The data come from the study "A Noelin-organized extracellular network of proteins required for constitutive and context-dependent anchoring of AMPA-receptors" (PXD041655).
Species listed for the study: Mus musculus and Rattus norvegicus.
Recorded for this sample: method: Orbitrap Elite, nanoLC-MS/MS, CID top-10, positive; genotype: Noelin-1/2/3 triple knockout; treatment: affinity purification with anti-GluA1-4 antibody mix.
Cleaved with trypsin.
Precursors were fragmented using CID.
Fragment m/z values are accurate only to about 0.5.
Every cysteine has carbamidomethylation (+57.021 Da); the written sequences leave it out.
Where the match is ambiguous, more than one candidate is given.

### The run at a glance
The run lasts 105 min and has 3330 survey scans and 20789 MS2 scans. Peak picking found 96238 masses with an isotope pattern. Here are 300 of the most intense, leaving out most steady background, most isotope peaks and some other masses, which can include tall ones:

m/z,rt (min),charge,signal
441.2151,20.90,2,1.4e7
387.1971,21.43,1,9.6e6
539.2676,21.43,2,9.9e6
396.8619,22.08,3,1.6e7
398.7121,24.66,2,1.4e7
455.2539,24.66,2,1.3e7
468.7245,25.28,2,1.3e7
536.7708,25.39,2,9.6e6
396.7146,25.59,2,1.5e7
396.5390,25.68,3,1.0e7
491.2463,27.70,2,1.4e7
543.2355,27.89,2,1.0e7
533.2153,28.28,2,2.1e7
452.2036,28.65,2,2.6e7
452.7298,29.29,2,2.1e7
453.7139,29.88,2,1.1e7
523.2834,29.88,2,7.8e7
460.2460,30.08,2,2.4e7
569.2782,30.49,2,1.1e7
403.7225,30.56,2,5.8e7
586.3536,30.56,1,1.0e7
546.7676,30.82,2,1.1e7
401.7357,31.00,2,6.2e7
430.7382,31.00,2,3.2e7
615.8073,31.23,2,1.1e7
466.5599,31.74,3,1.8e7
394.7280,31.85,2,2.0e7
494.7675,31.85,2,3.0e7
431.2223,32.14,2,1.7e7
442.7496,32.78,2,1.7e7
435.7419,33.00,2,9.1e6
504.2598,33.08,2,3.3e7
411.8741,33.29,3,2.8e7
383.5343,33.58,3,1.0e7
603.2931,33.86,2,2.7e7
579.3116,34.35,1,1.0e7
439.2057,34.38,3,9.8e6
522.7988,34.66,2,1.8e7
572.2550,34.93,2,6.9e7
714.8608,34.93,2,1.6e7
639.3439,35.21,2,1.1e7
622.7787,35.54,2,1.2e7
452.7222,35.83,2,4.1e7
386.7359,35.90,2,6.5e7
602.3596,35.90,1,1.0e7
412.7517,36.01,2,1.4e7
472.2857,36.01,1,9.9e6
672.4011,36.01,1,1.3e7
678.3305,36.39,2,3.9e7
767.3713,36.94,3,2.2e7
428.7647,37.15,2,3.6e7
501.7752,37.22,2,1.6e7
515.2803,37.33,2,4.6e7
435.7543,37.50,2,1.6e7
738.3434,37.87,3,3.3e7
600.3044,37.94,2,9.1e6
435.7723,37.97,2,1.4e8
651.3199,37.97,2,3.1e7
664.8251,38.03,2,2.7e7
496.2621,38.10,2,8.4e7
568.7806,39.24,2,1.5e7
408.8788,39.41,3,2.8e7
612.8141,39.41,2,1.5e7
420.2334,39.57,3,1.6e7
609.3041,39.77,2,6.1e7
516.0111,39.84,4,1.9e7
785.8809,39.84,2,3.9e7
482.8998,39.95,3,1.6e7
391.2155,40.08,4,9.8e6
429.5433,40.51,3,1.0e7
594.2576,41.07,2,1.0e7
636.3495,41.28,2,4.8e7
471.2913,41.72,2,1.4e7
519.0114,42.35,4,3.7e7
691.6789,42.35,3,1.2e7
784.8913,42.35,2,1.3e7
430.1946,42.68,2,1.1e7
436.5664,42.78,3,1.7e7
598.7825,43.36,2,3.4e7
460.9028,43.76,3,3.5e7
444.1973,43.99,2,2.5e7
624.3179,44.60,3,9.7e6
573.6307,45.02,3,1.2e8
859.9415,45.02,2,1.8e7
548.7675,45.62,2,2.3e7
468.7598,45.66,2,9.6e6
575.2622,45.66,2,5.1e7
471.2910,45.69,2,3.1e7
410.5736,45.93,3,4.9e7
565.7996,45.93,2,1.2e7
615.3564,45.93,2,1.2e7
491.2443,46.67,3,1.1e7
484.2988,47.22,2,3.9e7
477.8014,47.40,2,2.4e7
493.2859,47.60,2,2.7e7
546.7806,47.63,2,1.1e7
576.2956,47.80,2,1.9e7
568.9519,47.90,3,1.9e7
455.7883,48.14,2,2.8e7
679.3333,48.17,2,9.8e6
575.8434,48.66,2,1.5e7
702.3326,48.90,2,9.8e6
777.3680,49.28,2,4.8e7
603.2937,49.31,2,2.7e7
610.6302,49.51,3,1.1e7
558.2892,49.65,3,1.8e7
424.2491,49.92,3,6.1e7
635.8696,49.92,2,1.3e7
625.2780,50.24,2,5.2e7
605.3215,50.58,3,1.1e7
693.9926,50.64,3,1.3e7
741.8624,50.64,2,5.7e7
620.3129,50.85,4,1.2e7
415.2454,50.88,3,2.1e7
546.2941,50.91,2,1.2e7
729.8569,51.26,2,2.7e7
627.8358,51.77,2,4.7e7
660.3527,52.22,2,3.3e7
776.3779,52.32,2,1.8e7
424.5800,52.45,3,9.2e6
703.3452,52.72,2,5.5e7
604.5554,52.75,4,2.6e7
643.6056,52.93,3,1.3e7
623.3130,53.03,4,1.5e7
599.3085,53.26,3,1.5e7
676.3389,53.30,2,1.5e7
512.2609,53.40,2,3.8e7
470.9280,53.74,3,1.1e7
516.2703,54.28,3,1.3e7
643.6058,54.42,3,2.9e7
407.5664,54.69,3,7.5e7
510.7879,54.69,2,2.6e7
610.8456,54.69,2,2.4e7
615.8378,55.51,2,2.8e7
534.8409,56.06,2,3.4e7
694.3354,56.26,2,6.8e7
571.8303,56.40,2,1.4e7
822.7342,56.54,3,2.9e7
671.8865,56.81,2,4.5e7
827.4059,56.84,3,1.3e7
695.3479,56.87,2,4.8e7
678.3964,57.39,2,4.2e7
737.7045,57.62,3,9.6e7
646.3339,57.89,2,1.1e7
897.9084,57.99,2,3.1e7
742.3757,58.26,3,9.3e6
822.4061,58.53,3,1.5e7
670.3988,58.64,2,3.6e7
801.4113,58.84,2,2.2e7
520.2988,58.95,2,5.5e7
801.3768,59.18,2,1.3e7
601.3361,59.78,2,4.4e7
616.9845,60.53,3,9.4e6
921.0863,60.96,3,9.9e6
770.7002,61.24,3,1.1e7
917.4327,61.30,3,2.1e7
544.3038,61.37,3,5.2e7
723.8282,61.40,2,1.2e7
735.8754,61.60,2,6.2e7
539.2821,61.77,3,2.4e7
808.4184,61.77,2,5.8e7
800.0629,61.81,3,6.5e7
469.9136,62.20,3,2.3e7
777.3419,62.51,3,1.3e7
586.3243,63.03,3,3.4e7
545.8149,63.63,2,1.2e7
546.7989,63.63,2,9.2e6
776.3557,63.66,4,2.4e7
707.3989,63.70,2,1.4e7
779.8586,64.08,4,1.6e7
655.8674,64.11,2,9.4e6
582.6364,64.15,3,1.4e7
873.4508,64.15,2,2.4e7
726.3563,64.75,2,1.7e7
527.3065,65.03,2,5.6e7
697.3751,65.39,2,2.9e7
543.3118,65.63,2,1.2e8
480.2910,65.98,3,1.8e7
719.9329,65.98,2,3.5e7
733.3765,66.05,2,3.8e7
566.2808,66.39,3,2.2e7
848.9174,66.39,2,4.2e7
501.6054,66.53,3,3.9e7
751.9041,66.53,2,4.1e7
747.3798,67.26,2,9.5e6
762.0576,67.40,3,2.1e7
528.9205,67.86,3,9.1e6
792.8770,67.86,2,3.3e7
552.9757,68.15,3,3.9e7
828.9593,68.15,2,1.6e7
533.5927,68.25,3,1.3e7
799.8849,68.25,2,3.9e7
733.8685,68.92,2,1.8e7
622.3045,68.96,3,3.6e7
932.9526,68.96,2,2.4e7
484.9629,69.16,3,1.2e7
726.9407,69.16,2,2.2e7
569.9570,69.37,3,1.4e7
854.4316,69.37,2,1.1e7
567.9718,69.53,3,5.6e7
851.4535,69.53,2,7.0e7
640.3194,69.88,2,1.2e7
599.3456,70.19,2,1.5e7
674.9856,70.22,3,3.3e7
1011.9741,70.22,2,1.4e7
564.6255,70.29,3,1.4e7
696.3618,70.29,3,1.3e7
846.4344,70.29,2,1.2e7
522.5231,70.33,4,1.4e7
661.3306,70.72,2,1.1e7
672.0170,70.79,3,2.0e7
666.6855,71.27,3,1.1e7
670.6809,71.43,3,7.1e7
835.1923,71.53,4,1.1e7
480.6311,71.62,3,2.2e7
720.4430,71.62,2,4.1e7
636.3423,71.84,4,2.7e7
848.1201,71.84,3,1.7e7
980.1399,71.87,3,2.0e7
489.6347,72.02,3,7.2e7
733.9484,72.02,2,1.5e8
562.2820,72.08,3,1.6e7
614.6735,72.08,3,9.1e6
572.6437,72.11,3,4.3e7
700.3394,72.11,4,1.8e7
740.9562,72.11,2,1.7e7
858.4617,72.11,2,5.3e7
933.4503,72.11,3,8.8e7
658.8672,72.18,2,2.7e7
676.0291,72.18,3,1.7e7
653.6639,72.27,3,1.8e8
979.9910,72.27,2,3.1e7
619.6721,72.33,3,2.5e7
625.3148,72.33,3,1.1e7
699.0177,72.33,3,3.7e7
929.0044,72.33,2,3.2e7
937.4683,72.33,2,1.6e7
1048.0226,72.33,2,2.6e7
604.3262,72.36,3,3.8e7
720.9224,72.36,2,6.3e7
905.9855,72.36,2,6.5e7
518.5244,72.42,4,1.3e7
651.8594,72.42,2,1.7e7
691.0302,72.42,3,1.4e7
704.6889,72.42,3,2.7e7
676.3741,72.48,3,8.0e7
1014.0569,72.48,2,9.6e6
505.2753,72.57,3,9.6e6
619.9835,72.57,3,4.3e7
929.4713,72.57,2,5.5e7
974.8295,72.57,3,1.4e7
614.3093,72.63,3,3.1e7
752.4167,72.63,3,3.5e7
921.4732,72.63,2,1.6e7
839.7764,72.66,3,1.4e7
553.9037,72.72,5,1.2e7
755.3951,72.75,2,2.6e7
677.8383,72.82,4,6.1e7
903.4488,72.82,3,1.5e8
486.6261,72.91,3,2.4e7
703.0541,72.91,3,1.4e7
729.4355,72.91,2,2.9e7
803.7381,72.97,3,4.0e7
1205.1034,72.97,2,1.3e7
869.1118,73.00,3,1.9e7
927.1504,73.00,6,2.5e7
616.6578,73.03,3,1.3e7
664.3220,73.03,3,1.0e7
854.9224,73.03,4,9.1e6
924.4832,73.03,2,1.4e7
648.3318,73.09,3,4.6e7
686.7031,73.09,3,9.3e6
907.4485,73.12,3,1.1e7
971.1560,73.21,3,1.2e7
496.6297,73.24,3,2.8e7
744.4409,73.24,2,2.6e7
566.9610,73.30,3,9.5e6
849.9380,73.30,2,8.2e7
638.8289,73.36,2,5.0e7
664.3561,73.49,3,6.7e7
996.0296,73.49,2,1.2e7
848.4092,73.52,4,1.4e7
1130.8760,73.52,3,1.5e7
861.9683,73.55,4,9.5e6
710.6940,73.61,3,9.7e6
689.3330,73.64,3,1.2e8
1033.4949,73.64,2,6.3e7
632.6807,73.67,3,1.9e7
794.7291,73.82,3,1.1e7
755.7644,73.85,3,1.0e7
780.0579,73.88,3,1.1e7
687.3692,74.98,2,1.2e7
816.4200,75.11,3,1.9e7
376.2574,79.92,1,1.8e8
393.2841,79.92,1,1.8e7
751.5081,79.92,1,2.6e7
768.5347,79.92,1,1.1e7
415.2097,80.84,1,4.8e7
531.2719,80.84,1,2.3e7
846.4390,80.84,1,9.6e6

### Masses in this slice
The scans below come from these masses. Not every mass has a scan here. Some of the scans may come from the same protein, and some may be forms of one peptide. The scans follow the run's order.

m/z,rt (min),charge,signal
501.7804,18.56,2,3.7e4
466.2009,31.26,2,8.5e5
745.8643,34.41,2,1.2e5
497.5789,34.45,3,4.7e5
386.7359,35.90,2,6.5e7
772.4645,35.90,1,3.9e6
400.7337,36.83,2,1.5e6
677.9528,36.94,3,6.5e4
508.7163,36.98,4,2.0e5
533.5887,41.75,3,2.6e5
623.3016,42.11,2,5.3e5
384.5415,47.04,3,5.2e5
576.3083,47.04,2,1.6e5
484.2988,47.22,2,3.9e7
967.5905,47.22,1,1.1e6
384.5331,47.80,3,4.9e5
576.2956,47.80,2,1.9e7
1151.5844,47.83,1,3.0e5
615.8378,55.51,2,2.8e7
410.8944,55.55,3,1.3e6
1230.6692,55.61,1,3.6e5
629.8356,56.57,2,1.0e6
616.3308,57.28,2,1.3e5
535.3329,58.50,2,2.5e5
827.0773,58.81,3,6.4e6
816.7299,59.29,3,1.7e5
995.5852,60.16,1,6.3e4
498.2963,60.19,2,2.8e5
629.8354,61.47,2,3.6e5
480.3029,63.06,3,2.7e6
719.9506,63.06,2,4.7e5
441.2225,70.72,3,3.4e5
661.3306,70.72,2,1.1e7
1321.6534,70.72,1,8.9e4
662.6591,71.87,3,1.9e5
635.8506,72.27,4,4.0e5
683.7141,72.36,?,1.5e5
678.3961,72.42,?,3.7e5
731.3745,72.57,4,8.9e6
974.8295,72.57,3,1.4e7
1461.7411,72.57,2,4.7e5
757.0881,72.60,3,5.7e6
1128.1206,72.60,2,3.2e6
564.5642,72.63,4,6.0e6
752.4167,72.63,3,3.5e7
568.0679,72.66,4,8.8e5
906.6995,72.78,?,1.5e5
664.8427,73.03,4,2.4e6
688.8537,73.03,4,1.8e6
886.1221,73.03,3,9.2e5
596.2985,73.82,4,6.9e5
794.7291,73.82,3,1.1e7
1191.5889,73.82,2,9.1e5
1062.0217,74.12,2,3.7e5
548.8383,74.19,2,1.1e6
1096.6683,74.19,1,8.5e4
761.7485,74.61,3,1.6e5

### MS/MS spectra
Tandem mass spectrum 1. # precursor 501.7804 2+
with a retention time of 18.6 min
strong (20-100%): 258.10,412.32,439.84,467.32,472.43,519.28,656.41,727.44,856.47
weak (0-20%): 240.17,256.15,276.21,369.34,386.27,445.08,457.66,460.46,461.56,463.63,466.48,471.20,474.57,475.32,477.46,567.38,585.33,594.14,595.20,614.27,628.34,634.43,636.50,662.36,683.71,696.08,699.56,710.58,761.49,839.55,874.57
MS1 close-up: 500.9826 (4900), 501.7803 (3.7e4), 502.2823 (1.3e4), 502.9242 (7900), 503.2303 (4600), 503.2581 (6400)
Peak identities: 256.15 [b2]; 276.21 [y2]; 369.34 [b3]; 467.32 [b4-NH3]; 519.28 [y5]; 567.38 [b5-H2O]; 585.33 [b5]; 634.43 [y6]; 656.41 [b6]; 710.58 [b7-NH3]; 727.44 [b7]; 839.55 [b8-NH3]; 856.47 [b8]
Leading candidate: RVLDTAAEK, 99%
From: Glutamate receptor 1 (Gria1, P23818)

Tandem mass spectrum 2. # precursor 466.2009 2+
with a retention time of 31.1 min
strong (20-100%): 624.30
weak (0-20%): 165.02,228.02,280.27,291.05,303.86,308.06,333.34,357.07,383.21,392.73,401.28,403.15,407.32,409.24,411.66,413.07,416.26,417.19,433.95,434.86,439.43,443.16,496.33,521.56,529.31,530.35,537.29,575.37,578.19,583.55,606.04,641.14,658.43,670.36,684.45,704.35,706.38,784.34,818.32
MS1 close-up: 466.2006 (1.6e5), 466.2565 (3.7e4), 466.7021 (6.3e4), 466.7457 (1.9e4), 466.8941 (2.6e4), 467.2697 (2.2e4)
Peak identities: 291.05 [b2-NH3]; 303.86 [y5-H2O 2+]; 308.06 [b2]; 392.73 [y6 2+]; 409.24 [y3]; 537.29 [y4]; 624.30 [y5]; 670.36 [b5]; 784.34 [y6]
Leading candidate: FCSQFS(fo)K, 90%
From: Glutamate receptor 1 (Gria1, P23818)

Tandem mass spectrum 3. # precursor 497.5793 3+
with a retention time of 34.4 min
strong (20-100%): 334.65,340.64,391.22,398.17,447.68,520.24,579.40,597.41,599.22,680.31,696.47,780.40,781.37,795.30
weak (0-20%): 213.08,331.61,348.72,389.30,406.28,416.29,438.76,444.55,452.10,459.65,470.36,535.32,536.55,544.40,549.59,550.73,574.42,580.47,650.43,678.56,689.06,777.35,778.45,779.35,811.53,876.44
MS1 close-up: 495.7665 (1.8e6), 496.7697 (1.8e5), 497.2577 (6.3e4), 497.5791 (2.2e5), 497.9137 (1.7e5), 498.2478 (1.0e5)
Peak identities: 348.72 [b6 2+]; 389.30 [y6-H2O 2+]; 391.22 [y3]; 398.17 [y6 2+]; 406.28 [b7 2+]; 447.68 [y7 2+]; 470.36 [a4]; 520.24 [y4]; 550.73 [b9 2+]; 579.40 [b5-H2O]; 580.47 [b5-H2O iso1]; 597.41 [b5]; 680.31 [y5]; 696.47 [b6]; 777.35 [y6-H2O]; 795.30 [y6]; 811.53 [b7]
Leading candidate: ERLVVVDCESER, 90%
From: Glutamate receptor 1 (Gria1, P23818)

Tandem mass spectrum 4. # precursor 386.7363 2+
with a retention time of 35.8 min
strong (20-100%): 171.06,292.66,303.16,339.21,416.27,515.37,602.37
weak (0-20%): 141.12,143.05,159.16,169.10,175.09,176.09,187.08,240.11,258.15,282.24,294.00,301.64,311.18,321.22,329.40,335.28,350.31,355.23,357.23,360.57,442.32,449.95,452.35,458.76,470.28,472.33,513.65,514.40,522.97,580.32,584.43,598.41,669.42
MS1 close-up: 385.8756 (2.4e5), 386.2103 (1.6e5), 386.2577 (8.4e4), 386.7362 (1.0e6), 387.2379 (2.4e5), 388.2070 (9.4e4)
Peak identities: 143.05 [a2]; 171.06 [b2]; 175.09 [y1]; 240.11 [b3-H2O]; 258.15 [b3]; 292.66 [y5-H2O 2+]; 301.64 [y5 2+]; 303.16 [y2]; 339.21 [b4-H2O]; 357.23 [b4]; 416.27 [y3]; 442.32 [a5]; 452.35 [b5-H2O]; 470.28 [b5]; 515.37 [y4]; 580.32 [b6-H2O]; 584.43 [y5-H2O]; 598.41 [b6]; 602.37 [y5]
Leading candidate: GLSVLQR, 99%
From: Glutamate receptor 1 (Gria1, P23818) (or a close relative)

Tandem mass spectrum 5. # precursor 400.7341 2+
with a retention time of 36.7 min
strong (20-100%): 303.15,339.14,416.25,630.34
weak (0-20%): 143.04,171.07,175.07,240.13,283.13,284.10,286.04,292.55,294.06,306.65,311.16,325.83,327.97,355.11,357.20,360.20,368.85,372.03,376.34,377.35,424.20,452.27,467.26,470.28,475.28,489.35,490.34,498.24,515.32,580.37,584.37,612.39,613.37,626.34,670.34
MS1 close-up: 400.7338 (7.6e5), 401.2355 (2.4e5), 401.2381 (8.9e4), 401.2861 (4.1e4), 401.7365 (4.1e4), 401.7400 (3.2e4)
Relative to scan 4, the neutral mass is about 28.00 Da heavier. The peaks in common include scan 4's b2, y1, y2, y3 and y4. Shifted by that mass: scan 4's b3 to 286.04, b5 to 498.24, b6 to 626.34, y5 to 630.34.
Peak identities: 143.04 [a2]; 171.07 [b2]; 175.07 [y1]; 286.04 [b3]; 303.15 [y2]; 357.20 [a4]; 416.25 [y3]; 470.28 [a5]; 498.24 [b5]; 515.32 [y4]; 612.39 [y5-H2O]; 626.34 [b6]; 630.34 [y5]
Leading candidate: GLS(fo)VLQR, 90%
From: Glutamate receptor 1 (Gria1, P23818) (or a close relative)

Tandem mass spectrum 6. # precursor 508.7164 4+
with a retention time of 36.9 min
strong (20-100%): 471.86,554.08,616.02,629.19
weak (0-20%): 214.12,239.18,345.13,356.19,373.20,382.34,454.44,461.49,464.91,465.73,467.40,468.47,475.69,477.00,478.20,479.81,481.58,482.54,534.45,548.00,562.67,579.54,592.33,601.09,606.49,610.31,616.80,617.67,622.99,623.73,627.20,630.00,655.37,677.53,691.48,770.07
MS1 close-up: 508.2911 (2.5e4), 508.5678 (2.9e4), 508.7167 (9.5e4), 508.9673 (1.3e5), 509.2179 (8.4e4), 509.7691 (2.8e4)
Peak identities: 345.13 [a2]; 454.44 [y10 2+]; 534.45 [y11 2+]; 554.08 [y16 3+]; 592.33 [y5]; 616.02 [y17 3+]; 623.73 [b17-NH3 3+ or b17-H2O 3+]; 629.19 [b17 3+]; 691.48 [y14 2+]
Leading candidate: WWYDKGECGSGGGDSKDK, 99%
From: a variant or close relative of Glutamate receptor 1 (Gria1, P23818)

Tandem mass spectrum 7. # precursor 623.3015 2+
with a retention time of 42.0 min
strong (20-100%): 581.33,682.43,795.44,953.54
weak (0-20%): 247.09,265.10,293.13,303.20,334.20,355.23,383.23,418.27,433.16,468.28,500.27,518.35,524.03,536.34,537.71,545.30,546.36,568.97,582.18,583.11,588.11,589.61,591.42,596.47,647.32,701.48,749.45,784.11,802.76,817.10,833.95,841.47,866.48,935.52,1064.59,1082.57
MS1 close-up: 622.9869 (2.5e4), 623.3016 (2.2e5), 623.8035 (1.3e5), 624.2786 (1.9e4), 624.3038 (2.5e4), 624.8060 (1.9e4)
Peak identities: 265.10 [a2]; 293.13 [b2]; 303.20 [y3]; 418.27 [y4]; 433.16 [b4-H2O]; 468.28 [y9-H2O 2+]; 536.34 [a5]; 546.36 [b5-H2O]; 581.33 [y5]; 582.18 [y5 iso1]; 647.32 [b6-H2O]; 682.43 [y6]; 795.44 [y7]; 866.48 [y8]; 935.52 [y9-H2O]; 953.54 [y9]; 1064.59 [y10-H2O]; 1082.57 [y10]
Leading candidate: YT(fo)SALTYDGVK, 80%
From: Glutamate receptor 1 (Gria1, P23818), if the peptide is right

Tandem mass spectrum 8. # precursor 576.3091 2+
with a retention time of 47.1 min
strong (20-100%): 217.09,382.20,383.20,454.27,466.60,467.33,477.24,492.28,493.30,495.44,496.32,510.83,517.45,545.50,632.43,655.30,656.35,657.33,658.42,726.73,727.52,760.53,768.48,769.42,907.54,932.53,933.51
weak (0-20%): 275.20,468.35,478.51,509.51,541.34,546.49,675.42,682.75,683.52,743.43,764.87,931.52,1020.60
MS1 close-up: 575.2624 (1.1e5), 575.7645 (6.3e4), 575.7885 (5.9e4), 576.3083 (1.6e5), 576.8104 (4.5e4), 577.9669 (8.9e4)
Peak identities: 217.09 [a2]; 275.20 [y2]; 454.27 [y7 2+]; 510.83 [y8 2+]; 517.45 [y4]; 632.43 [y5]; 743.43 [y6-NH3]; 760.53 [y6]; 907.54 [y7]; 1020.60 [y8]
Leading candidate: MLFQDLEKK, 99%
From: Glutamate receptor 1 (Gria1, P23818)

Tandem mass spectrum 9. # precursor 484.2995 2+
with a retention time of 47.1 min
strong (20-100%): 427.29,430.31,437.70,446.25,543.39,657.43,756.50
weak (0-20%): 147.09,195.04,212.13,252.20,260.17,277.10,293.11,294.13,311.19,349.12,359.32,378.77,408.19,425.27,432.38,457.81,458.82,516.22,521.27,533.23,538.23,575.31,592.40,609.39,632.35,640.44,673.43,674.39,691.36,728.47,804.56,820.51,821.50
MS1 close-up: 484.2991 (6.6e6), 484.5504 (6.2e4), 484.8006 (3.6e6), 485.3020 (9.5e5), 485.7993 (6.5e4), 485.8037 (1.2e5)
Peak identities: 147.09 [y1]; 195.04 [b2-NH3]; 212.13 [b2]; 260.17 [y2]; 293.11 [b3-H2O]; 311.19 [b3]; 359.32 [y3]; 378.77 [y7 2+]; 408.19 [b4-NH3]; 425.27 [b4]; 427.29 [y8 2+]; 430.31 [y4]; 521.27 [b5-NH3]; 538.23 [b5]; 543.39 [y5]; 592.40 [b6-NH3]; 609.39 [b6]; 640.44 [y6-NH3]; 657.43 [y6]; 691.36 [b7-NH3]; 756.50 [y7]; 804.56 [b8-NH3]; 821.50 [b8]
Leading candidate: NPVNLAVLK, 99%
From: a variant or close relative of Glutamate receptor 1 (Gria1, P23818)

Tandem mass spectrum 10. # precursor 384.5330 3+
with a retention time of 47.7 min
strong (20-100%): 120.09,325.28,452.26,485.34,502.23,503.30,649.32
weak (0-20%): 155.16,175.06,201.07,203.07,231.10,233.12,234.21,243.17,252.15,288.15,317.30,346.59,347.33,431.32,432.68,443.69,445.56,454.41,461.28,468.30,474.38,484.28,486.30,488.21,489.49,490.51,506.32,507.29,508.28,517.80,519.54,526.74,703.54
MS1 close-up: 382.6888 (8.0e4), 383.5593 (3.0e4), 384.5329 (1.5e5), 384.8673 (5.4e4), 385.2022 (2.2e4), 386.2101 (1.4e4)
Peak identities: 120.09 [F immonium]; 175.06 [y1]; 203.07 [a2]; 231.10 [b2]; 288.15 [y2]; 325.28 [b6 2+]; 431.32 [b4]; 432.68 [b8 2+]; 452.26 [y8-H2O 2+]; 461.28 [y8 2+]; 484.28 [b5-H2O]; 485.34 [y4-H2O]; 489.49 [b9 2+]; 502.23 [b5]; 503.30 [y4]; 517.80 [y9-H2O 2+]; 526.74 [y9 2+]; 649.32 [b6]
Leading candidate: VMAEAFQSLR, 99%
From: Glutamate receptor 1 (Gria1, P23818)

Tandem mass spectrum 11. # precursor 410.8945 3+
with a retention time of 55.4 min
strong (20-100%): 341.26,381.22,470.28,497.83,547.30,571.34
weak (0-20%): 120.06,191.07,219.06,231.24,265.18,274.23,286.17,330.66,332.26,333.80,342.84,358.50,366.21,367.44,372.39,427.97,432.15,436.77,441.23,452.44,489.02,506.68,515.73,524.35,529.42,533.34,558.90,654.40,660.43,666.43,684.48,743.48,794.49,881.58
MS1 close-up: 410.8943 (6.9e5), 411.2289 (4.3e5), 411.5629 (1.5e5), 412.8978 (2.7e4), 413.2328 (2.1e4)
Peak identities: 191.07 [a2]; 219.06 [b2]; 265.18 [b5-H2O 2+]; 274.23 [b5 2+]; 286.17 [y5 2+]; 330.66 [b6 2+]; 332.26 [b3]; 333.80 [y6-H2O 2+]; 341.26 [y3]; 342.84 [y6 2+]; 372.39 [b7-H2O 2+]; 381.22 [b7 2+]; 436.77 [b8-H2O 2+]; 441.23 [y8-H2O 2+]; 470.28 [y4]; 497.83 [y9-H2O 2+]; 533.34 [y10-H2O 2+]; 547.30 [b5]; 571.34 [y5]; 660.43 [b6]; 666.43 [y6-H2O]; 684.48 [y6]; 743.48 [b7-H2O]; 794.49 [y7-H2O]; 881.58 [y8-H2O]
Leading candidate: FALSQLTEPPK, 99%
From: Glutamate receptor 1 (Gria1, P23818)

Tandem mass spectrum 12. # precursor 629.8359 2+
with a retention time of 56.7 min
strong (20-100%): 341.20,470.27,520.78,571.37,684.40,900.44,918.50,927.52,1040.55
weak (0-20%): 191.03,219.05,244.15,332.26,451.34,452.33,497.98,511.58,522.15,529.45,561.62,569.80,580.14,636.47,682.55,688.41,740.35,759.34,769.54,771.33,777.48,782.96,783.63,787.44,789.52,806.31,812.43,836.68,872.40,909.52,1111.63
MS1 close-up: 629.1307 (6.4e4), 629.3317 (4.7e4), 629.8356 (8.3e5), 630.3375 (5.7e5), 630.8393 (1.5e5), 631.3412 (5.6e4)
Relative to scan 11, this peptide measures about 28.00 Da heavier. The peaks in common include that scan's b2, b3, y3, y4, y5 and y6. Shifted by that mass: that scan's b6 to 688.41.
Peak identities: 191.03 [a2]; 219.05 [b2]; 244.15 [y2]; 332.26 [b3]; 341.20 [y3]; 452.33 [y4-H2O]; 470.27 [y4]; 520.78 [y9 2+]; 571.37 [y5]; 684.40 [y6]; 688.41 [b6]; 771.33 [b7-H2O]; 789.52 [b7]; 812.43 [y7]; 900.44 [b8-H2O]; 909.52 [y8-H2O]; 918.50 [b8]; 927.52 [y8]; 1040.55 [y9]; 1111.63 [y10]
Leading candidate: FALS(fo)QLTEPPK, 90%
From: Glutamate receptor 1 (Gria1, P23818)

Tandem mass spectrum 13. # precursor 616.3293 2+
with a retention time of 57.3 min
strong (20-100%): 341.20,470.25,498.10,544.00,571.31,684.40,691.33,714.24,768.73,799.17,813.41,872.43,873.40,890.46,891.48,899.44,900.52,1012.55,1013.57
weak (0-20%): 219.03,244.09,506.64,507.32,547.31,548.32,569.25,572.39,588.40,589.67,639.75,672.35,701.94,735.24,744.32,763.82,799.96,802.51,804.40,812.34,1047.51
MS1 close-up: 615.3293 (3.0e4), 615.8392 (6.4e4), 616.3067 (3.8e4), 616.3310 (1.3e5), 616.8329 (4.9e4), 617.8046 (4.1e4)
Against scan 11, the neutral mass is about 0.98 Da heavier. Recurring here: that scan's b2, y3, y4, y5 and y6.
Peak identities: 219.03 [b2]; 244.09 [y2]; 341.20 [y3]; 470.25 [y4]; 507.32 [y9 2+]; 548.32 [b5]; 571.31 [y5]; 572.39 [y5 iso1]; 684.40 [y6]; 744.32 [b7-H2O]; 813.41 [y7]; 873.40 [b8-H2O]; 891.48 [b8]; 900.52 [y8]; 1013.57 [y9]
Leading candidate: FALSQ(deam)LTEPPK, 98%
From: Glutamate receptor 1 (Gria1, P23818)

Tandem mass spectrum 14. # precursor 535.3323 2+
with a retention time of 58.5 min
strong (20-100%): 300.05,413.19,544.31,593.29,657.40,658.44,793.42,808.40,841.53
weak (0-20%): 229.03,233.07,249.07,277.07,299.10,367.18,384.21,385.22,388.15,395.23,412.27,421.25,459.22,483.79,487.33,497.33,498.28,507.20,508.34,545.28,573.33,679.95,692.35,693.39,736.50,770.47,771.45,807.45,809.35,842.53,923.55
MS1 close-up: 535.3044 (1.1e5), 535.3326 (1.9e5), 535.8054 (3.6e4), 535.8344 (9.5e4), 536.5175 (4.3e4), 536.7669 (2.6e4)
Peak identities: 229.03 [b2]; 300.05 [b3]; 385.22 [a4]; 395.23 [b4-H2O]; 413.19 [b4]; 421.25 [y8 2+]; 487.33 [y4]; 498.28 [a5]; 508.34 [b5-H2O]; 544.31 [y5]; 545.28 [y5 iso1]; 657.40 [y6]; 658.44 [y6 iso1]; 770.47 [y7]; 771.45 [y7 iso1]; 807.45 [b8-NH3]; 841.53 [y8]; 842.53 [y8 iso1]; 923.55 [b9]
Leading candidate: LN(deam)AILGQIVK, 95%
From: Glutamate receptor 1 (Gria1, P23818)

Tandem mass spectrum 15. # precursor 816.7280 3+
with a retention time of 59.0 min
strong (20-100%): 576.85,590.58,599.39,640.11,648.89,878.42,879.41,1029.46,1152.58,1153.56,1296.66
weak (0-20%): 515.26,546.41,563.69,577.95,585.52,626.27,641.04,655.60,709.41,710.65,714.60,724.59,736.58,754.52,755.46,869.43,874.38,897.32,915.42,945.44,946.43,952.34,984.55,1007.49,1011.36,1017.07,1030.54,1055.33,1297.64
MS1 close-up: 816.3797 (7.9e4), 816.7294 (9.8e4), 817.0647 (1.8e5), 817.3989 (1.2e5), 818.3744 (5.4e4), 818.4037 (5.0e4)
Peak identities: 515.26 [b10 2+]; 563.69 [b11 2+]; 576.85 [y10 2+]; 599.39 [b12 2+]; 626.27 [y11 2+ or y5-H2O]; 648.89 [b13 2+]; 710.65 [y13 2+]; 869.43 [y8]; 874.38 [b17 2+]; 897.32 [b9-H2O]; 915.42 [b9]; 1011.36 [b10-H2O]; 1017.07 [b20 2+]; 1029.46 [b10]; 1030.54 [b10 iso1]; 1152.58 [y10]; 1153.56 [y10 iso1]; 1296.66 [b13]; 1297.64 [b13 iso1]
Leading candidate: RGNAGDCLANPAVPWGQ(-nh3)GIDIQR, 35%
From: Glutamate receptor 1 (Gria1, P23818), if the peptide is right

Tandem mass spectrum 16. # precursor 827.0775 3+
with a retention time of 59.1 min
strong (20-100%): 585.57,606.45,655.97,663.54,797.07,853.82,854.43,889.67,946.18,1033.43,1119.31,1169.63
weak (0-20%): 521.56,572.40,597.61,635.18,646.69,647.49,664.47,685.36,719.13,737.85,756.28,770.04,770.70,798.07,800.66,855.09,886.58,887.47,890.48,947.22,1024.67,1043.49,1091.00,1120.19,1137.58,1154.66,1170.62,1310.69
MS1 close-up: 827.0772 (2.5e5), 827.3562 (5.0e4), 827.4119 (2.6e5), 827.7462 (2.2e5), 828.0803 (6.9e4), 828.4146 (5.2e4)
Peak identities: 585.57 [y10 2+ or b6]; 597.61 [b12-H2O 2+]; 606.45 [b12 2+]; 635.18 [y11 2+]; 655.97 [b13 2+]; 719.13 [y13 2+]; 797.07 [b15 2+]; 886.58 [y8]; 889.67 [b17 2+]; 1043.49 [b10]; 1169.63 [y10]; 1170.62 [y10 iso1]; 1310.69 [b13]
Leading candidate: RGNAGD(me)CLANPAVPWGQGIDIQR, 20% / R(me)GNAGDCLANPAVPWGQGIDIQR, 15%
Localization is not certain.
From: Glutamate receptor 1 (Gria1, P23818), if the peptide is right

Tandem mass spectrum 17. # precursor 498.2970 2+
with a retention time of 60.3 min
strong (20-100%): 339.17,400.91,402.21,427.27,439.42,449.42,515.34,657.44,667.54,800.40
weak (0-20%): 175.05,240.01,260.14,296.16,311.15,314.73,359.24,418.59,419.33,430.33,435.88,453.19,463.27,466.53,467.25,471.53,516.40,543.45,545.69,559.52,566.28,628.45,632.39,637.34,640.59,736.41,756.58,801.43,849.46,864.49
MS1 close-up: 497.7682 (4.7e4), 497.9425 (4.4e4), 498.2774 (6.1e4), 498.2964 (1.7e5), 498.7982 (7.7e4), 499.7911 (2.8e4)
Against scan 9, the neutral mass is about 28.00 Da heavier. The peaks in common include that scan's y2, y3, y4, y5, y6, y7 and y8 2+. Moved by the same mass: scan 9's b2 to 240.01, b3 to 339.17, b4 to 453.19, b5 to 566.28, b6 to 637.34.
Peak identities: 240.01 [b2]; 260.14 [y2]; 311.15 [a3]; 339.17 [b3]; 359.24 [y3]; 427.27 [y8 2+]; 430.33 [y4]; 453.19 [b4]; 543.45 [y5]; 566.28 [b5]; 637.34 [b6]; 657.44 [y6]; 736.41 [b7]; 756.58 [y7]; 849.46 [b8]
Leading candidate: (fo)-NPVNLAVLK, 90%
From: a variant or close relative of Glutamate receptor 1 (Gria1, P23818)

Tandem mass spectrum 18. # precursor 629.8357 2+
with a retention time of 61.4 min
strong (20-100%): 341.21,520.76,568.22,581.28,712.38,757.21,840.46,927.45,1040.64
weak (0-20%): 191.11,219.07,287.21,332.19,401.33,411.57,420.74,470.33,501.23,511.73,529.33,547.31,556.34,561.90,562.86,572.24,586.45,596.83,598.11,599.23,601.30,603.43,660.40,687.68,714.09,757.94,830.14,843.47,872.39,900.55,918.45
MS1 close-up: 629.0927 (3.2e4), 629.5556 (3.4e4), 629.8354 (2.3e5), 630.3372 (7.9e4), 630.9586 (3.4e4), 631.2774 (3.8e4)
Same precursor as scan 12, but 5 min later. A modification may sit on another residue here, which would move the fragments between the two sites. Shared peaks include that scan's b2, b3, b8, y3, y4, y8, y9 and y9 2+.
Peak identities: 191.11 [a2]; 219.07 [b2]; 332.19 [b3]; 341.21 [y3]; 401.33 [b4-H2O]; 420.74 [y7 2+]; 470.33 [y4]; 520.76 [y9 2+]; 529.33 [b5-H2O]; 547.31 [b5]; 556.34 [y10 2+]; 599.23 [y5]; 660.40 [b6]; 712.38 [y6]; 840.46 [y7]; 918.45 [b8]; 927.45 [y8]; 1040.64 [y9]
Leading candidate: FALSQLT(fo)EPPK, 90%
From: Glutamate receptor 1 (Gria1, P23818)

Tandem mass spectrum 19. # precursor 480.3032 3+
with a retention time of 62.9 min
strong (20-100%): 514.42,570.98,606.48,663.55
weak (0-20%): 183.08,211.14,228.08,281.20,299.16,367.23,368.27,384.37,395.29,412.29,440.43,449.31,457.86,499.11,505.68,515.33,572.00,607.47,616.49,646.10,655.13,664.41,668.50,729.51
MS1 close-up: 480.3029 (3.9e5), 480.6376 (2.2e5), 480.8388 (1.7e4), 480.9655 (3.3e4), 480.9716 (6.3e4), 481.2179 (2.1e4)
Peak identities: 211.14 [b2-NH3]; 228.08 [b2]; 299.16 [b3]; 395.29 [b4-NH3]; 412.29 [b4]; 457.86 [y8 2+]; 514.42 [y9 2+]; 570.98 [y10 2+]; 606.48 [y11 2+]; 616.49 [y5]; 663.55 [y12 2+]; 729.51 [y6]
Leading candidate: LNAILGQIVKLEK, 99%
From: Glutamate receptor 1 (Gria1, P23818)

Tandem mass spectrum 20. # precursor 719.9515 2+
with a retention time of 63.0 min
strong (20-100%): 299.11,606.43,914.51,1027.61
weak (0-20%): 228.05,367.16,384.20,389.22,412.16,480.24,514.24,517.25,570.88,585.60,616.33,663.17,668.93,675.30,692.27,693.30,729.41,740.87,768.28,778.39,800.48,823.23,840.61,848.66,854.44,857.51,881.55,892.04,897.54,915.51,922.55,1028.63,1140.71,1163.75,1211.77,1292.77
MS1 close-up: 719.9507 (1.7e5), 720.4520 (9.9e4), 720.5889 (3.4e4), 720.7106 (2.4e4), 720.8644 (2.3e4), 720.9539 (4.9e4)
The same neutral mass as scan 19, in a different charge state and at about the same time. Shared peaks include scan 19's b2, b3, b4, y5, y6, y9 2+, y10 2+ and y11 2+.
Peak identities: 228.05 [b2]; 299.11 [b3]; 384.20 [a4]; 389.22 [y3]; 412.16 [b4]; 514.24 [y9 2+]; 517.25 [y4]; 570.88 [y10 2+]; 606.43 [y11 2+]; 616.33 [y5]; 692.27 [b7-H2O]; 693.30 [b7-NH3]; 729.41 [y6]; 840.61 [y7-NH3]; 857.51 [y7]; 897.54 [y8-NH3]; 914.51 [y8]; 915.51 [y8 iso1]; 922.55 [b9]; 1027.61 [y9]; 1028.63 [y9 iso1]; 1140.71 [y10]; 1163.75 [b11]; 1211.77 [y11]; 1292.77 [b12]
Leading candidate: LNAILGQIVKLEK, 99%
From: Glutamate receptor 1 (Gria1, P23818)

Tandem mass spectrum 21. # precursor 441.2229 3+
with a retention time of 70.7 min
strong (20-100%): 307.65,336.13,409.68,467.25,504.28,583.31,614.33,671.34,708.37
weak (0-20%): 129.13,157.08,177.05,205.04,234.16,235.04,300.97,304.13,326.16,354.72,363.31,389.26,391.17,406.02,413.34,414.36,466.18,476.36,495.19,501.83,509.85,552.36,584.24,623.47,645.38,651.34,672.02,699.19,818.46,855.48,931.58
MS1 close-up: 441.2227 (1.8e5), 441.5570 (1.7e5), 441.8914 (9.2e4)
Peak identities: 129.13 [a2]; 234.16 [y3 2+]; 304.13 [y2]; 307.65 [y4 2+]; 326.16 [b6 2+]; 336.13 [y5 2+]; 354.72 [b7 2+]; 391.17 [b4]; 409.68 [y6 2+]; 466.18 [y7 2+]; 467.25 [y3]; 501.83 [y8 2+]; 504.28 [b5]; 509.85 [b9 2+]; 583.31 [y9 2+]; 614.33 [y4]; 651.34 [b6]; 671.34 [y5]; 708.37 [b7]; 818.46 [y6]; 855.48 [b8]; 931.58 [y7]
Leading candidate: GVYAIFGFYER, 99%
From: Glutamate receptor 1 (Gria1, P23818)

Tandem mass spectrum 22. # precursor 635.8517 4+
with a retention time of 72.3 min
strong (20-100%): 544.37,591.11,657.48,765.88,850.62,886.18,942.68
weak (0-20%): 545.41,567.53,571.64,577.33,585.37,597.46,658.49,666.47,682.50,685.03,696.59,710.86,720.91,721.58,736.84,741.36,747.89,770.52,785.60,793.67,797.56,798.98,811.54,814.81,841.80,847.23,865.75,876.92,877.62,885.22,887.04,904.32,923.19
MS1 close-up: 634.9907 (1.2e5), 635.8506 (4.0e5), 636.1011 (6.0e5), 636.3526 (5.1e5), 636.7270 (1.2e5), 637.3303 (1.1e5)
Relative to scan 3, this peptide measures about 1049.66 Da heavier. Shared peaks include that scan's b5, b6 and b7. Shifted by that mass, divided by the ion's charge: scan 3's y6 2+ to 923.19 (y16 2+ here).
Peak identities: 544.37 [y5]; 545.41 [y5 iso1]; 567.53 [b14 3+]; 591.11 [b15 3+]; 597.46 [b5]; 657.48 [y6]; 658.49 [y6 iso1]; 696.59 [b6]; 720.91 [y13 2+]; 736.84 [b12 2+]; 770.52 [y7]; 785.60 [y14 2+]; 811.54 [b7]; 850.62 [b14 2+]; 865.75 [y15 2+]; 886.18 [b15 2+]; 923.19 [y16 2+]; 942.68 [b16 2+]
Leading candidate: ERLVVVDCESERLNAILGQIVK, 99%
From: Glutamate receptor 1 (Gria1, P23818)

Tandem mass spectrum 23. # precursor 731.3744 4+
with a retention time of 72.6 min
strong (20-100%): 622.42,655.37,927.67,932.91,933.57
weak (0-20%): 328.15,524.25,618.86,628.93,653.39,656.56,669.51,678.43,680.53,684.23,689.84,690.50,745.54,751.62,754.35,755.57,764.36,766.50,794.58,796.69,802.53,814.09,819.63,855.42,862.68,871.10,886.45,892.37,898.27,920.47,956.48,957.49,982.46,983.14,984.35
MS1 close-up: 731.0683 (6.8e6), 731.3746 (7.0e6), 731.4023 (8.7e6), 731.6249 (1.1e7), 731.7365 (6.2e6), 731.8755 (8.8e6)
Peak identities: 328.15 [b3]; 524.25 [y4]; 628.93 [b11 2+]; 653.39 [y5]; 678.43 [b12 2+]; 754.35 [y6]; 764.36 [b14 2+]; 814.09 [b15 2+]; 855.42 [y7]; 871.10 [b16 2+]; 898.27 [y16 2+]; 927.67 [b17 2+]; 956.48 [y8]; 957.49 [y8 iso1]; 982.46 [y17-NH3 2+ or y17-H2O 2+]; 984.35 [b18 2+]
Leading candidate: VLDTAAEKNWQVTAVNILTTTEEGYR, 99%
From: Glutamate receptor 1 (Gria1, P23818)

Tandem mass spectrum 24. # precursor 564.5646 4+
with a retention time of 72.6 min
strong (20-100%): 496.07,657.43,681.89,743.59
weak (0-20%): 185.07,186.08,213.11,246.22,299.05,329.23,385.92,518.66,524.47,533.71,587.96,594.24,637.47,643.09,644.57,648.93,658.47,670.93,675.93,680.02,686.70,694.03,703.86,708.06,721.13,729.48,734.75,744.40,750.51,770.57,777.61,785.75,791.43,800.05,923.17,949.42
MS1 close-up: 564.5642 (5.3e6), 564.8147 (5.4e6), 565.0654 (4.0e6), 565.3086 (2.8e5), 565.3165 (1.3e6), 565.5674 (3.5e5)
Compared with scan 22, the neutral mass is about 285.15 Da lighter. The peaks in common include scan 22's y6, y7, y13 2+, y14 2+ and y16 2+. Shifted by that mass, divided by the ion's charge: scan 22's b12 2+ to 594.24 (b10 2+ here), b14 2+ to 708.06 (b12 2+ here), b15 2+ to 743.59 (b13 2+ here), b16 2+ to 800.05 (b14 2+ here).
Peak identities: 185.07 [a2]; 213.11 [b2]; 246.22 [y2]; 329.23 [y6 2+]; 594.24 [b10 2+]; 657.43 [y6]; 658.47 [y6 iso1]; 675.93 [y18-H2O 3+]; 681.89 [y18 3+]; 708.06 [b12 2+]; 721.13 [y13 2+]; 743.59 [b13 2+]; 770.57 [y7]; 785.75 [y14 2+]; 800.05 [b14 2+]; 923.17 [y16 2+]
Leading candidate: LVVVDCESERLNAILGQIVK, 99%
From: Glutamate receptor 1 (Gria1, P23818)

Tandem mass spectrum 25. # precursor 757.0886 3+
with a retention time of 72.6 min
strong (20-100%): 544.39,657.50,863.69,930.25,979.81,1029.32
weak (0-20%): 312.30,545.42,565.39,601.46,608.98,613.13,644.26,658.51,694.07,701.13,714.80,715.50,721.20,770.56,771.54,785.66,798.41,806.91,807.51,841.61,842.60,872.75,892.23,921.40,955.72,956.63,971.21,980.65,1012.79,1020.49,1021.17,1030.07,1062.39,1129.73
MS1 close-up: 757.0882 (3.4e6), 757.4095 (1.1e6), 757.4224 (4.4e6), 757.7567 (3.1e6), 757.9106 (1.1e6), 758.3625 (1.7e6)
Peak identities: 312.30 [b3]; 544.39 [y5]; 545.42 [y5 iso1]; 601.46 [b10 2+]; 613.13 [y11 2+]; 657.50 [y6]; 658.51 [y6 iso1]; 721.20 [y13 2+]; 770.56 [y7]; 771.54 [y7 iso1]; 806.91 [b14 2+]; 841.61 [y8]; 842.60 [y8 iso1]; 863.69 [b15 2+ or y15-H2O 2+]; 872.75 [y15 2+]; 892.23 [b16 2+]; 930.25 [y16 2+]; 955.72 [y9]; 956.63 [y9 iso1]; 979.81 [y17 2+]; 1012.79 [b18 2+]; 1029.32 [y18 2+]; 1062.39 [b19 2+]
Leading candidate: LVVVDCE(me)SERLNAILGQIVK, 45% / LVVVDCESE(me)RLNAILGQIVK, 20% / LVVVD(me)CESERLNAILGQIVK, 10% / LVVVDCESER(me)LNAILGQIVK, 10%
Localization is not certain.
From: Glutamate receptor 1 (Gria1, P23818)

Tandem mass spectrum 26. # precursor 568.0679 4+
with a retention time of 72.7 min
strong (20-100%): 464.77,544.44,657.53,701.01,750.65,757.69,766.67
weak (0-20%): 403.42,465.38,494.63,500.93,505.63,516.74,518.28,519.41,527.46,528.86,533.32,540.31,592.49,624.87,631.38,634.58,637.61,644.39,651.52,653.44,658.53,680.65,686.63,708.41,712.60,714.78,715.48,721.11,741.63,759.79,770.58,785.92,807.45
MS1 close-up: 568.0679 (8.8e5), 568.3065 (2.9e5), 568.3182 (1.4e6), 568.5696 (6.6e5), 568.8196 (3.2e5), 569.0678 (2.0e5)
Peak identities: 540.31 [b5]; 544.44 [y5]; 657.53 [y6]; 658.53 [y6 iso1]; 721.11 [y13 2+]; 741.63 [b13-H2O 2+]; 750.65 [b13 2+]; 770.58 [y7]; 785.92 [y14 2+]
Leading candidate: LVVVD(me)CESERLNAILGQIVK, 25% / LVVVDCE(me)SERLNAILGQIVK, 5%
Localization is not certain.
From: Glutamate receptor 1 (Gria1, P23818), if the peptide is right

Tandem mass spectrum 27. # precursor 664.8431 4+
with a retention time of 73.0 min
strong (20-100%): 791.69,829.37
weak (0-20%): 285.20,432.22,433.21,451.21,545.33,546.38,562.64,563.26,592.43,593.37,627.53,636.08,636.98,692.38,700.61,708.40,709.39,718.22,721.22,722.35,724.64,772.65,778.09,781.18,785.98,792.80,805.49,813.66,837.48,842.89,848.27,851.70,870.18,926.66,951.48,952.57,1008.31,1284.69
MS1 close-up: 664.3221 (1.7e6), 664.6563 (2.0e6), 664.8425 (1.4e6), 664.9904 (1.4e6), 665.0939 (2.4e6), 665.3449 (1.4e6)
Peak identities: 285.20 [b3]; 636.08 [y10 2+]; 718.22 [y18 3+]; 721.22 [y12 2+]; 778.09 [y13 2+]; 791.69 [y20 3+]; 805.49 [b7]; 813.66 [y14 2+]; 829.37 [y21 3+]; 848.27 [y22 3+]; 870.18 [y15 2+]; 926.66 [y16 2+]; 1008.31 [y17 2+]
Leading candidate: NGIGYHYILANLGFMDIDLNKFK, 99%
From: Glutamate receptor 1 (Gria1, P23818)

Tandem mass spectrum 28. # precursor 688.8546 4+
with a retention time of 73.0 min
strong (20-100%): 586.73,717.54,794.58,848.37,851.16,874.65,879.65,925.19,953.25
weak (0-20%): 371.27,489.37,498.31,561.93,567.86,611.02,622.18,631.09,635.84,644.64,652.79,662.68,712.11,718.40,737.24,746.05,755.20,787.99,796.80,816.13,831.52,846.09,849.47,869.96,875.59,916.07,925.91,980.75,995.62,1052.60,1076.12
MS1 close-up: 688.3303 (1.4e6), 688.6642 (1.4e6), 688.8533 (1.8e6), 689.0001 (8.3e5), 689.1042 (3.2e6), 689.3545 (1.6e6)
Peak identities: 371.27 [b3]; 489.37 [y4]; 567.86 [b15 3+]; 586.73 [b16 3+]; 635.84 [b17 3+]; 717.54 [y6]; 718.40 [y6 iso1]; 794.58 [b14 2+]; 831.52 [y7-NH3 or b22 3+]; 848.37 [y7]; 849.47 [y7 iso1]; 851.16 [b15 2+]; 879.65 [b16 2+]; 953.25 [b17 2+]; 995.62 [y8]; 1052.60 [y9]; 1076.12 [b19 2+]
Leading candidate: LEKN(deam)GIGYHYILANLGFMDIDLNK, 50% / LEKNGIGYHYILAN(deam)LGFMDIDLNK, 20%
Localization is not certain.
From: Glutamate receptor 1 (Gria1, P23818), if the peptide is right

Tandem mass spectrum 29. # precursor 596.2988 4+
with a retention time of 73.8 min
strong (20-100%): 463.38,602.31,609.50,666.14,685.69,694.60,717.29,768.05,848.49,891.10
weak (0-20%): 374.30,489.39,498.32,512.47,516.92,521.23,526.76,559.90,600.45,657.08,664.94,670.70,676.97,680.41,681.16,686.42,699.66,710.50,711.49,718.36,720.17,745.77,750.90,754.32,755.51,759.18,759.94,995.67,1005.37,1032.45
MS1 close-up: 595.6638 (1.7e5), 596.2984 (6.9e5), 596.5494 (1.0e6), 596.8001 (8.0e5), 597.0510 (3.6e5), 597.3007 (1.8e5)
Peak identities: 374.30 [y3]; 489.39 [y4]; 498.32 [y8 2+]; 516.92 [b9 2+]; 526.76 [y9 2+]; 600.45 [b11-H2O 2+]; 602.31 [y5]; 609.50 [b11 2+]; 657.08 [b12-H2O 2+]; 666.14 [b12 2+]; 685.69 [b13-H2O 2+]; 694.60 [b13 2+]; 717.29 [y6]; 718.36 [y6 iso1]; 759.18 [b14-H2O 2+]; 768.05 [b14 2+]; 848.49 [y7]; 891.10 [b16 2+]; 995.67 [y8]; 1005.37 [b18 2+]; 1032.45 [b9]
Leading candidate: N(deam)GIGYHYILANLGFMDIDLNK, 85%
From: Glutamate receptor 1 (Gria1, P23818)

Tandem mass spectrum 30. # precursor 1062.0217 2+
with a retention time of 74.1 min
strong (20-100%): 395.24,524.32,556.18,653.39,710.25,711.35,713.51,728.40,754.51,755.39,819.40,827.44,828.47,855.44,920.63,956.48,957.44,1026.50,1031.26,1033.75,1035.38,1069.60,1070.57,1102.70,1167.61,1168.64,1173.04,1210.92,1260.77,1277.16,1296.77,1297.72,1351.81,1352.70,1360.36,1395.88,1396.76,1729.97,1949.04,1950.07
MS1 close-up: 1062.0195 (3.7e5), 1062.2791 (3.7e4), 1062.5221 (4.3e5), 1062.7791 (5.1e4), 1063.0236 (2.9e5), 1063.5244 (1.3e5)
Relative to scan 23, the neutral mass is about 799.44 Da lighter. The peaks in common include that scan's y4, y5, y6, y7 and y8.
Peak identities: 395.24 [y3]; 524.32 [y4]; 556.18 [b4]; 653.39 [y5]; 728.40 [b6]; 754.51 [y6]; 755.39 [y6 iso1]; 827.44 [b7]; 828.47 [b7 iso1]; 855.44 [y7]; 956.48 [y8]; 957.44 [y8 iso1]; 1069.60 [y9]; 1070.57 [y9 iso1]; 1167.61 [b10]; 1296.77 [y11]; 1297.72 [y11 iso1]; 1351.81 [b12-H2O]; 1395.88 [y12]; 1396.76 [y12 iso1]; 1949.04 [b17]
Leading candidate: (fo)-NWQVTAVNILTTTEEGYR, 85%
From: Glutamate receptor 1 (Gria1, P23818)

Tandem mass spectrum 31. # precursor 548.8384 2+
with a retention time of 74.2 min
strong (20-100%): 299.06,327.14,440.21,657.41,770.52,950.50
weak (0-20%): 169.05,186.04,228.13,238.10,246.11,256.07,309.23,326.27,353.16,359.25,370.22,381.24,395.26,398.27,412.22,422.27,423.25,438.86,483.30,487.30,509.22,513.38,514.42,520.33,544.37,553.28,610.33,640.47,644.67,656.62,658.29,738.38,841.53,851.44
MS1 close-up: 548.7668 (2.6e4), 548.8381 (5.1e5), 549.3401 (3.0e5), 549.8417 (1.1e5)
Relative to scan 14, this peptide measures about 27.01 Da heavier. Recurring here: scan 14's y4, y5, y6, y7 and y8. Moved by the same mass: that scan's b2 to 256.07, b3 to 327.14, b4 to 440.21, b9 to 950.50.
Peak identities: 238.10 [b2-H2O]; 246.11 [y2]; 256.07 [b2]; 299.06 [a3]; 327.14 [b3]; 359.25 [y3]; 412.22 [a4]; 422.27 [b4-H2O]; 440.21 [b4]; 487.30 [y4]; 544.37 [y5]; 553.28 [b5]; 610.33 [b6]; 640.47 [y6-NH3]; 657.41 [y6]; 658.29 [y6 iso1]; 738.38 [b7]; 770.52 [y7]; 841.53 [y8]; 851.44 [b8]; 950.50 [b9]
Leading candidate: (fo)-LNAILGQIVK, 90%
From: Glutamate receptor 1 (Gria1, P23818)

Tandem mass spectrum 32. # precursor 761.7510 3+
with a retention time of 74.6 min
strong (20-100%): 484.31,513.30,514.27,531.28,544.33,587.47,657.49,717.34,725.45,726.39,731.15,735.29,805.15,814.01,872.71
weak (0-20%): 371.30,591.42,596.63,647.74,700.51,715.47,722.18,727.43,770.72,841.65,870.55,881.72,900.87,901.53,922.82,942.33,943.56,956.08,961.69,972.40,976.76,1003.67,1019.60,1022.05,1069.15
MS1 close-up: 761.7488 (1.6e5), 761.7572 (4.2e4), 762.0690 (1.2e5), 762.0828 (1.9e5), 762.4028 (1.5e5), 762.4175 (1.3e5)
Compared with scan 24, this peptide measures about 28.00 Da heavier. Shared peaks include scan 24's y6 and y7. Moved by the same mass, divided by the ion's charge: that scan's b12 2+ to 722.18, b14 2+ to 814.01.
Peak identities: 544.33 [y5]; 657.49 [y6]; 722.18 [b12 2+]; 770.72 [y7]; 805.15 [b14-H2O 2+]; 814.01 [b14 2+]; 841.65 [y8]; 870.55 [b15 2+]; 1019.60 [b18 2+]; 1022.05 [y18 2+]; 1069.15 [b19 2+]
Leading candidate: (fo)-LVVVDCESERLNAILGQIVK, 70%
From: Glutamate receptor 1 (Gria1, P23818), if the peptide is right

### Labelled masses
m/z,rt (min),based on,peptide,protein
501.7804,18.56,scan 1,RVLDTAAEK,Gria1
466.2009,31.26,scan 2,FCSQFS(fo)K,Gria1
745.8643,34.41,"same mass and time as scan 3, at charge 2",ERLVVVDCESER,Gria1
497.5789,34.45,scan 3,ERLVVVDCESER,Gria1
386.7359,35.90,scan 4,GLSVLQR,Gria1 (or a close relative)
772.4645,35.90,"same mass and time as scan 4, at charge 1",GLSVLQR,Gria1 (or a close relative)
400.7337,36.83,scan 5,GLS(fo)VLQR,Gria1 (or a close relative)
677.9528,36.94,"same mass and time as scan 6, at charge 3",WWYDKGECGSGGGDSKDK,a variant or close relative of Gria1
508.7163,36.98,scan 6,WWYDKGECGSGGGDSKDK,a variant or close relative of Gria1
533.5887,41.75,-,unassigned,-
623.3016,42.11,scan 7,YT(fo)SALTYDGVK (uncertain),"Gria1, if the peptide is right"
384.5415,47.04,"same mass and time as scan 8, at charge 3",MLFQDLEKK,Gria1
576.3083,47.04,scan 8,MLFQDLEKK,Gria1
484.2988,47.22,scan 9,NPVNLAVLK,a variant or close relative of Gria1
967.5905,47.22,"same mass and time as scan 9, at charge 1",NPVNLAVLK,a variant or close relative of Gria1
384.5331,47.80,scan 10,VMAEAFQSLR,Gria1
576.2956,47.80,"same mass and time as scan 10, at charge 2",VMAEAFQSLR,Gria1
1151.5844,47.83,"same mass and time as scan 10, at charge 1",VMAEAFQSLR,Gria1
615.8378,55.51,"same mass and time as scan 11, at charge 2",FALSQLTEPPK,Gria1
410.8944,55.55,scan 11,FALSQLTEPPK,Gria1
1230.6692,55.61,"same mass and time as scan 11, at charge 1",FALSQLTEPPK,Gria1
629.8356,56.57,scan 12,FALS(fo)QLTEPPK,Gria1
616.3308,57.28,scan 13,FALSQ(deam)LTEPPK,Gria1
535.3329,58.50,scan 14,LN(deam)AILGQIVK,Gria1
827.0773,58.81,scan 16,RGNAGD(me)CLANPAVPWGQGIDIQR (only a guess),"Gria1, if the peptide is right"
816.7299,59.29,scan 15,RGNAGDCLANPAVPWGQ(-nh3)GIDIQR (only a guess),"Gria1, if the peptide is right"
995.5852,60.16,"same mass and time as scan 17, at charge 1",(fo)-NPVNLAVLK,a variant or close relative of Gria1
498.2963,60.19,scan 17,(fo)-NPVNLAVLK,a variant or close relative of Gria1
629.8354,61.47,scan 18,FALSQLT(fo)EPPK,Gria1
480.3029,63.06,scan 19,LNAILGQIVKLEK,Gria1
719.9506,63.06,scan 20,LNAILGQIVKLEK,Gria1
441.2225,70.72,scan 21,GVYAIFGFYER,Gria1
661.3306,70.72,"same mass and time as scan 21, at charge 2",GVYAIFGFYER,Gria1
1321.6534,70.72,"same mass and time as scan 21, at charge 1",GVYAIFGFYER,Gria1
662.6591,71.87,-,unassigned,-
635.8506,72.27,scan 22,ERLVVVDCESERLNAILGQIVK,Gria1
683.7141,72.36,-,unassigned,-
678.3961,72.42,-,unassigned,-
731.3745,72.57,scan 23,VLDTAAEKNWQVTAVNILTTTEEGYR,Gria1
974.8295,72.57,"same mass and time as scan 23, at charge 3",VLDTAAEKNWQVTAVNILTTTEEGYR,Gria1
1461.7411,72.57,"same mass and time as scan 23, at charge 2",VLDTAAEKNWQVTAVNILTTTEEGYR,Gria1
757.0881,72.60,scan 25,LVVVDCE(me)SERLNAILGQIVK (site uncertain),Gria1
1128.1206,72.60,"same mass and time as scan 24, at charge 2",LVVVDCESERLNAILGQIVK,Gria1
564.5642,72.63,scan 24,LVVVDCESERLNAILGQIVK,Gria1
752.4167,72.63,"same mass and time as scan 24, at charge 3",LVVVDCESERLNAILGQIVK,Gria1
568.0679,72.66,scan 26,LVVVD(me)CESERLNAILGQIVK (only a guess),"Gria1, if the peptide is right"
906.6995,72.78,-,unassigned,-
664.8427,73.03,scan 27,NGIGYHYILANLGFMDIDLNKFK,Gria1
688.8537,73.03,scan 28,LEKN(deam)GIGYHYILANLGFMDIDLNK (only a guess),"Gria1, if the peptide is right"
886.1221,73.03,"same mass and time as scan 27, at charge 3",NGIGYHYILANLGFMDIDLNKFK,Gria1
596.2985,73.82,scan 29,N(deam)GIGYHYILANLGFMDIDLNK,Gria1
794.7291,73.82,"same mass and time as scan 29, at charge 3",N(deam)GIGYHYILANLGFMDIDLNK,Gria1
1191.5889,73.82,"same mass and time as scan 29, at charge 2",N(deam)GIGYHYILANLGFMDIDLNK,Gria1
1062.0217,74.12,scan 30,(fo)-NWQVTAVNILTTTEEGYR,Gria1
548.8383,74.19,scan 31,(fo)-LNAILGQIVK,Gria1
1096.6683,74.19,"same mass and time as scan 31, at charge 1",(fo)-LNAILGQIVK,Gria1
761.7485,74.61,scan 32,(fo)-LVVVDCESERLNAILGQIVK (uncertain),"Gria1, if the peptide is right"

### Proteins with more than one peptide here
- Scans 1, 2, 3, 4, 5, 6, 8, 9, 10, 11, 12, 13, 14, 17, 18, 19, 20, 21, 22, 23, 24, 25, 27, 29, 30 and 31: 18 peptides of Glutamate receptor 1 (Gria1, P23818) or of its close relatives. Scans 7, 15, 16, 26, 28 and 32 may belong here too.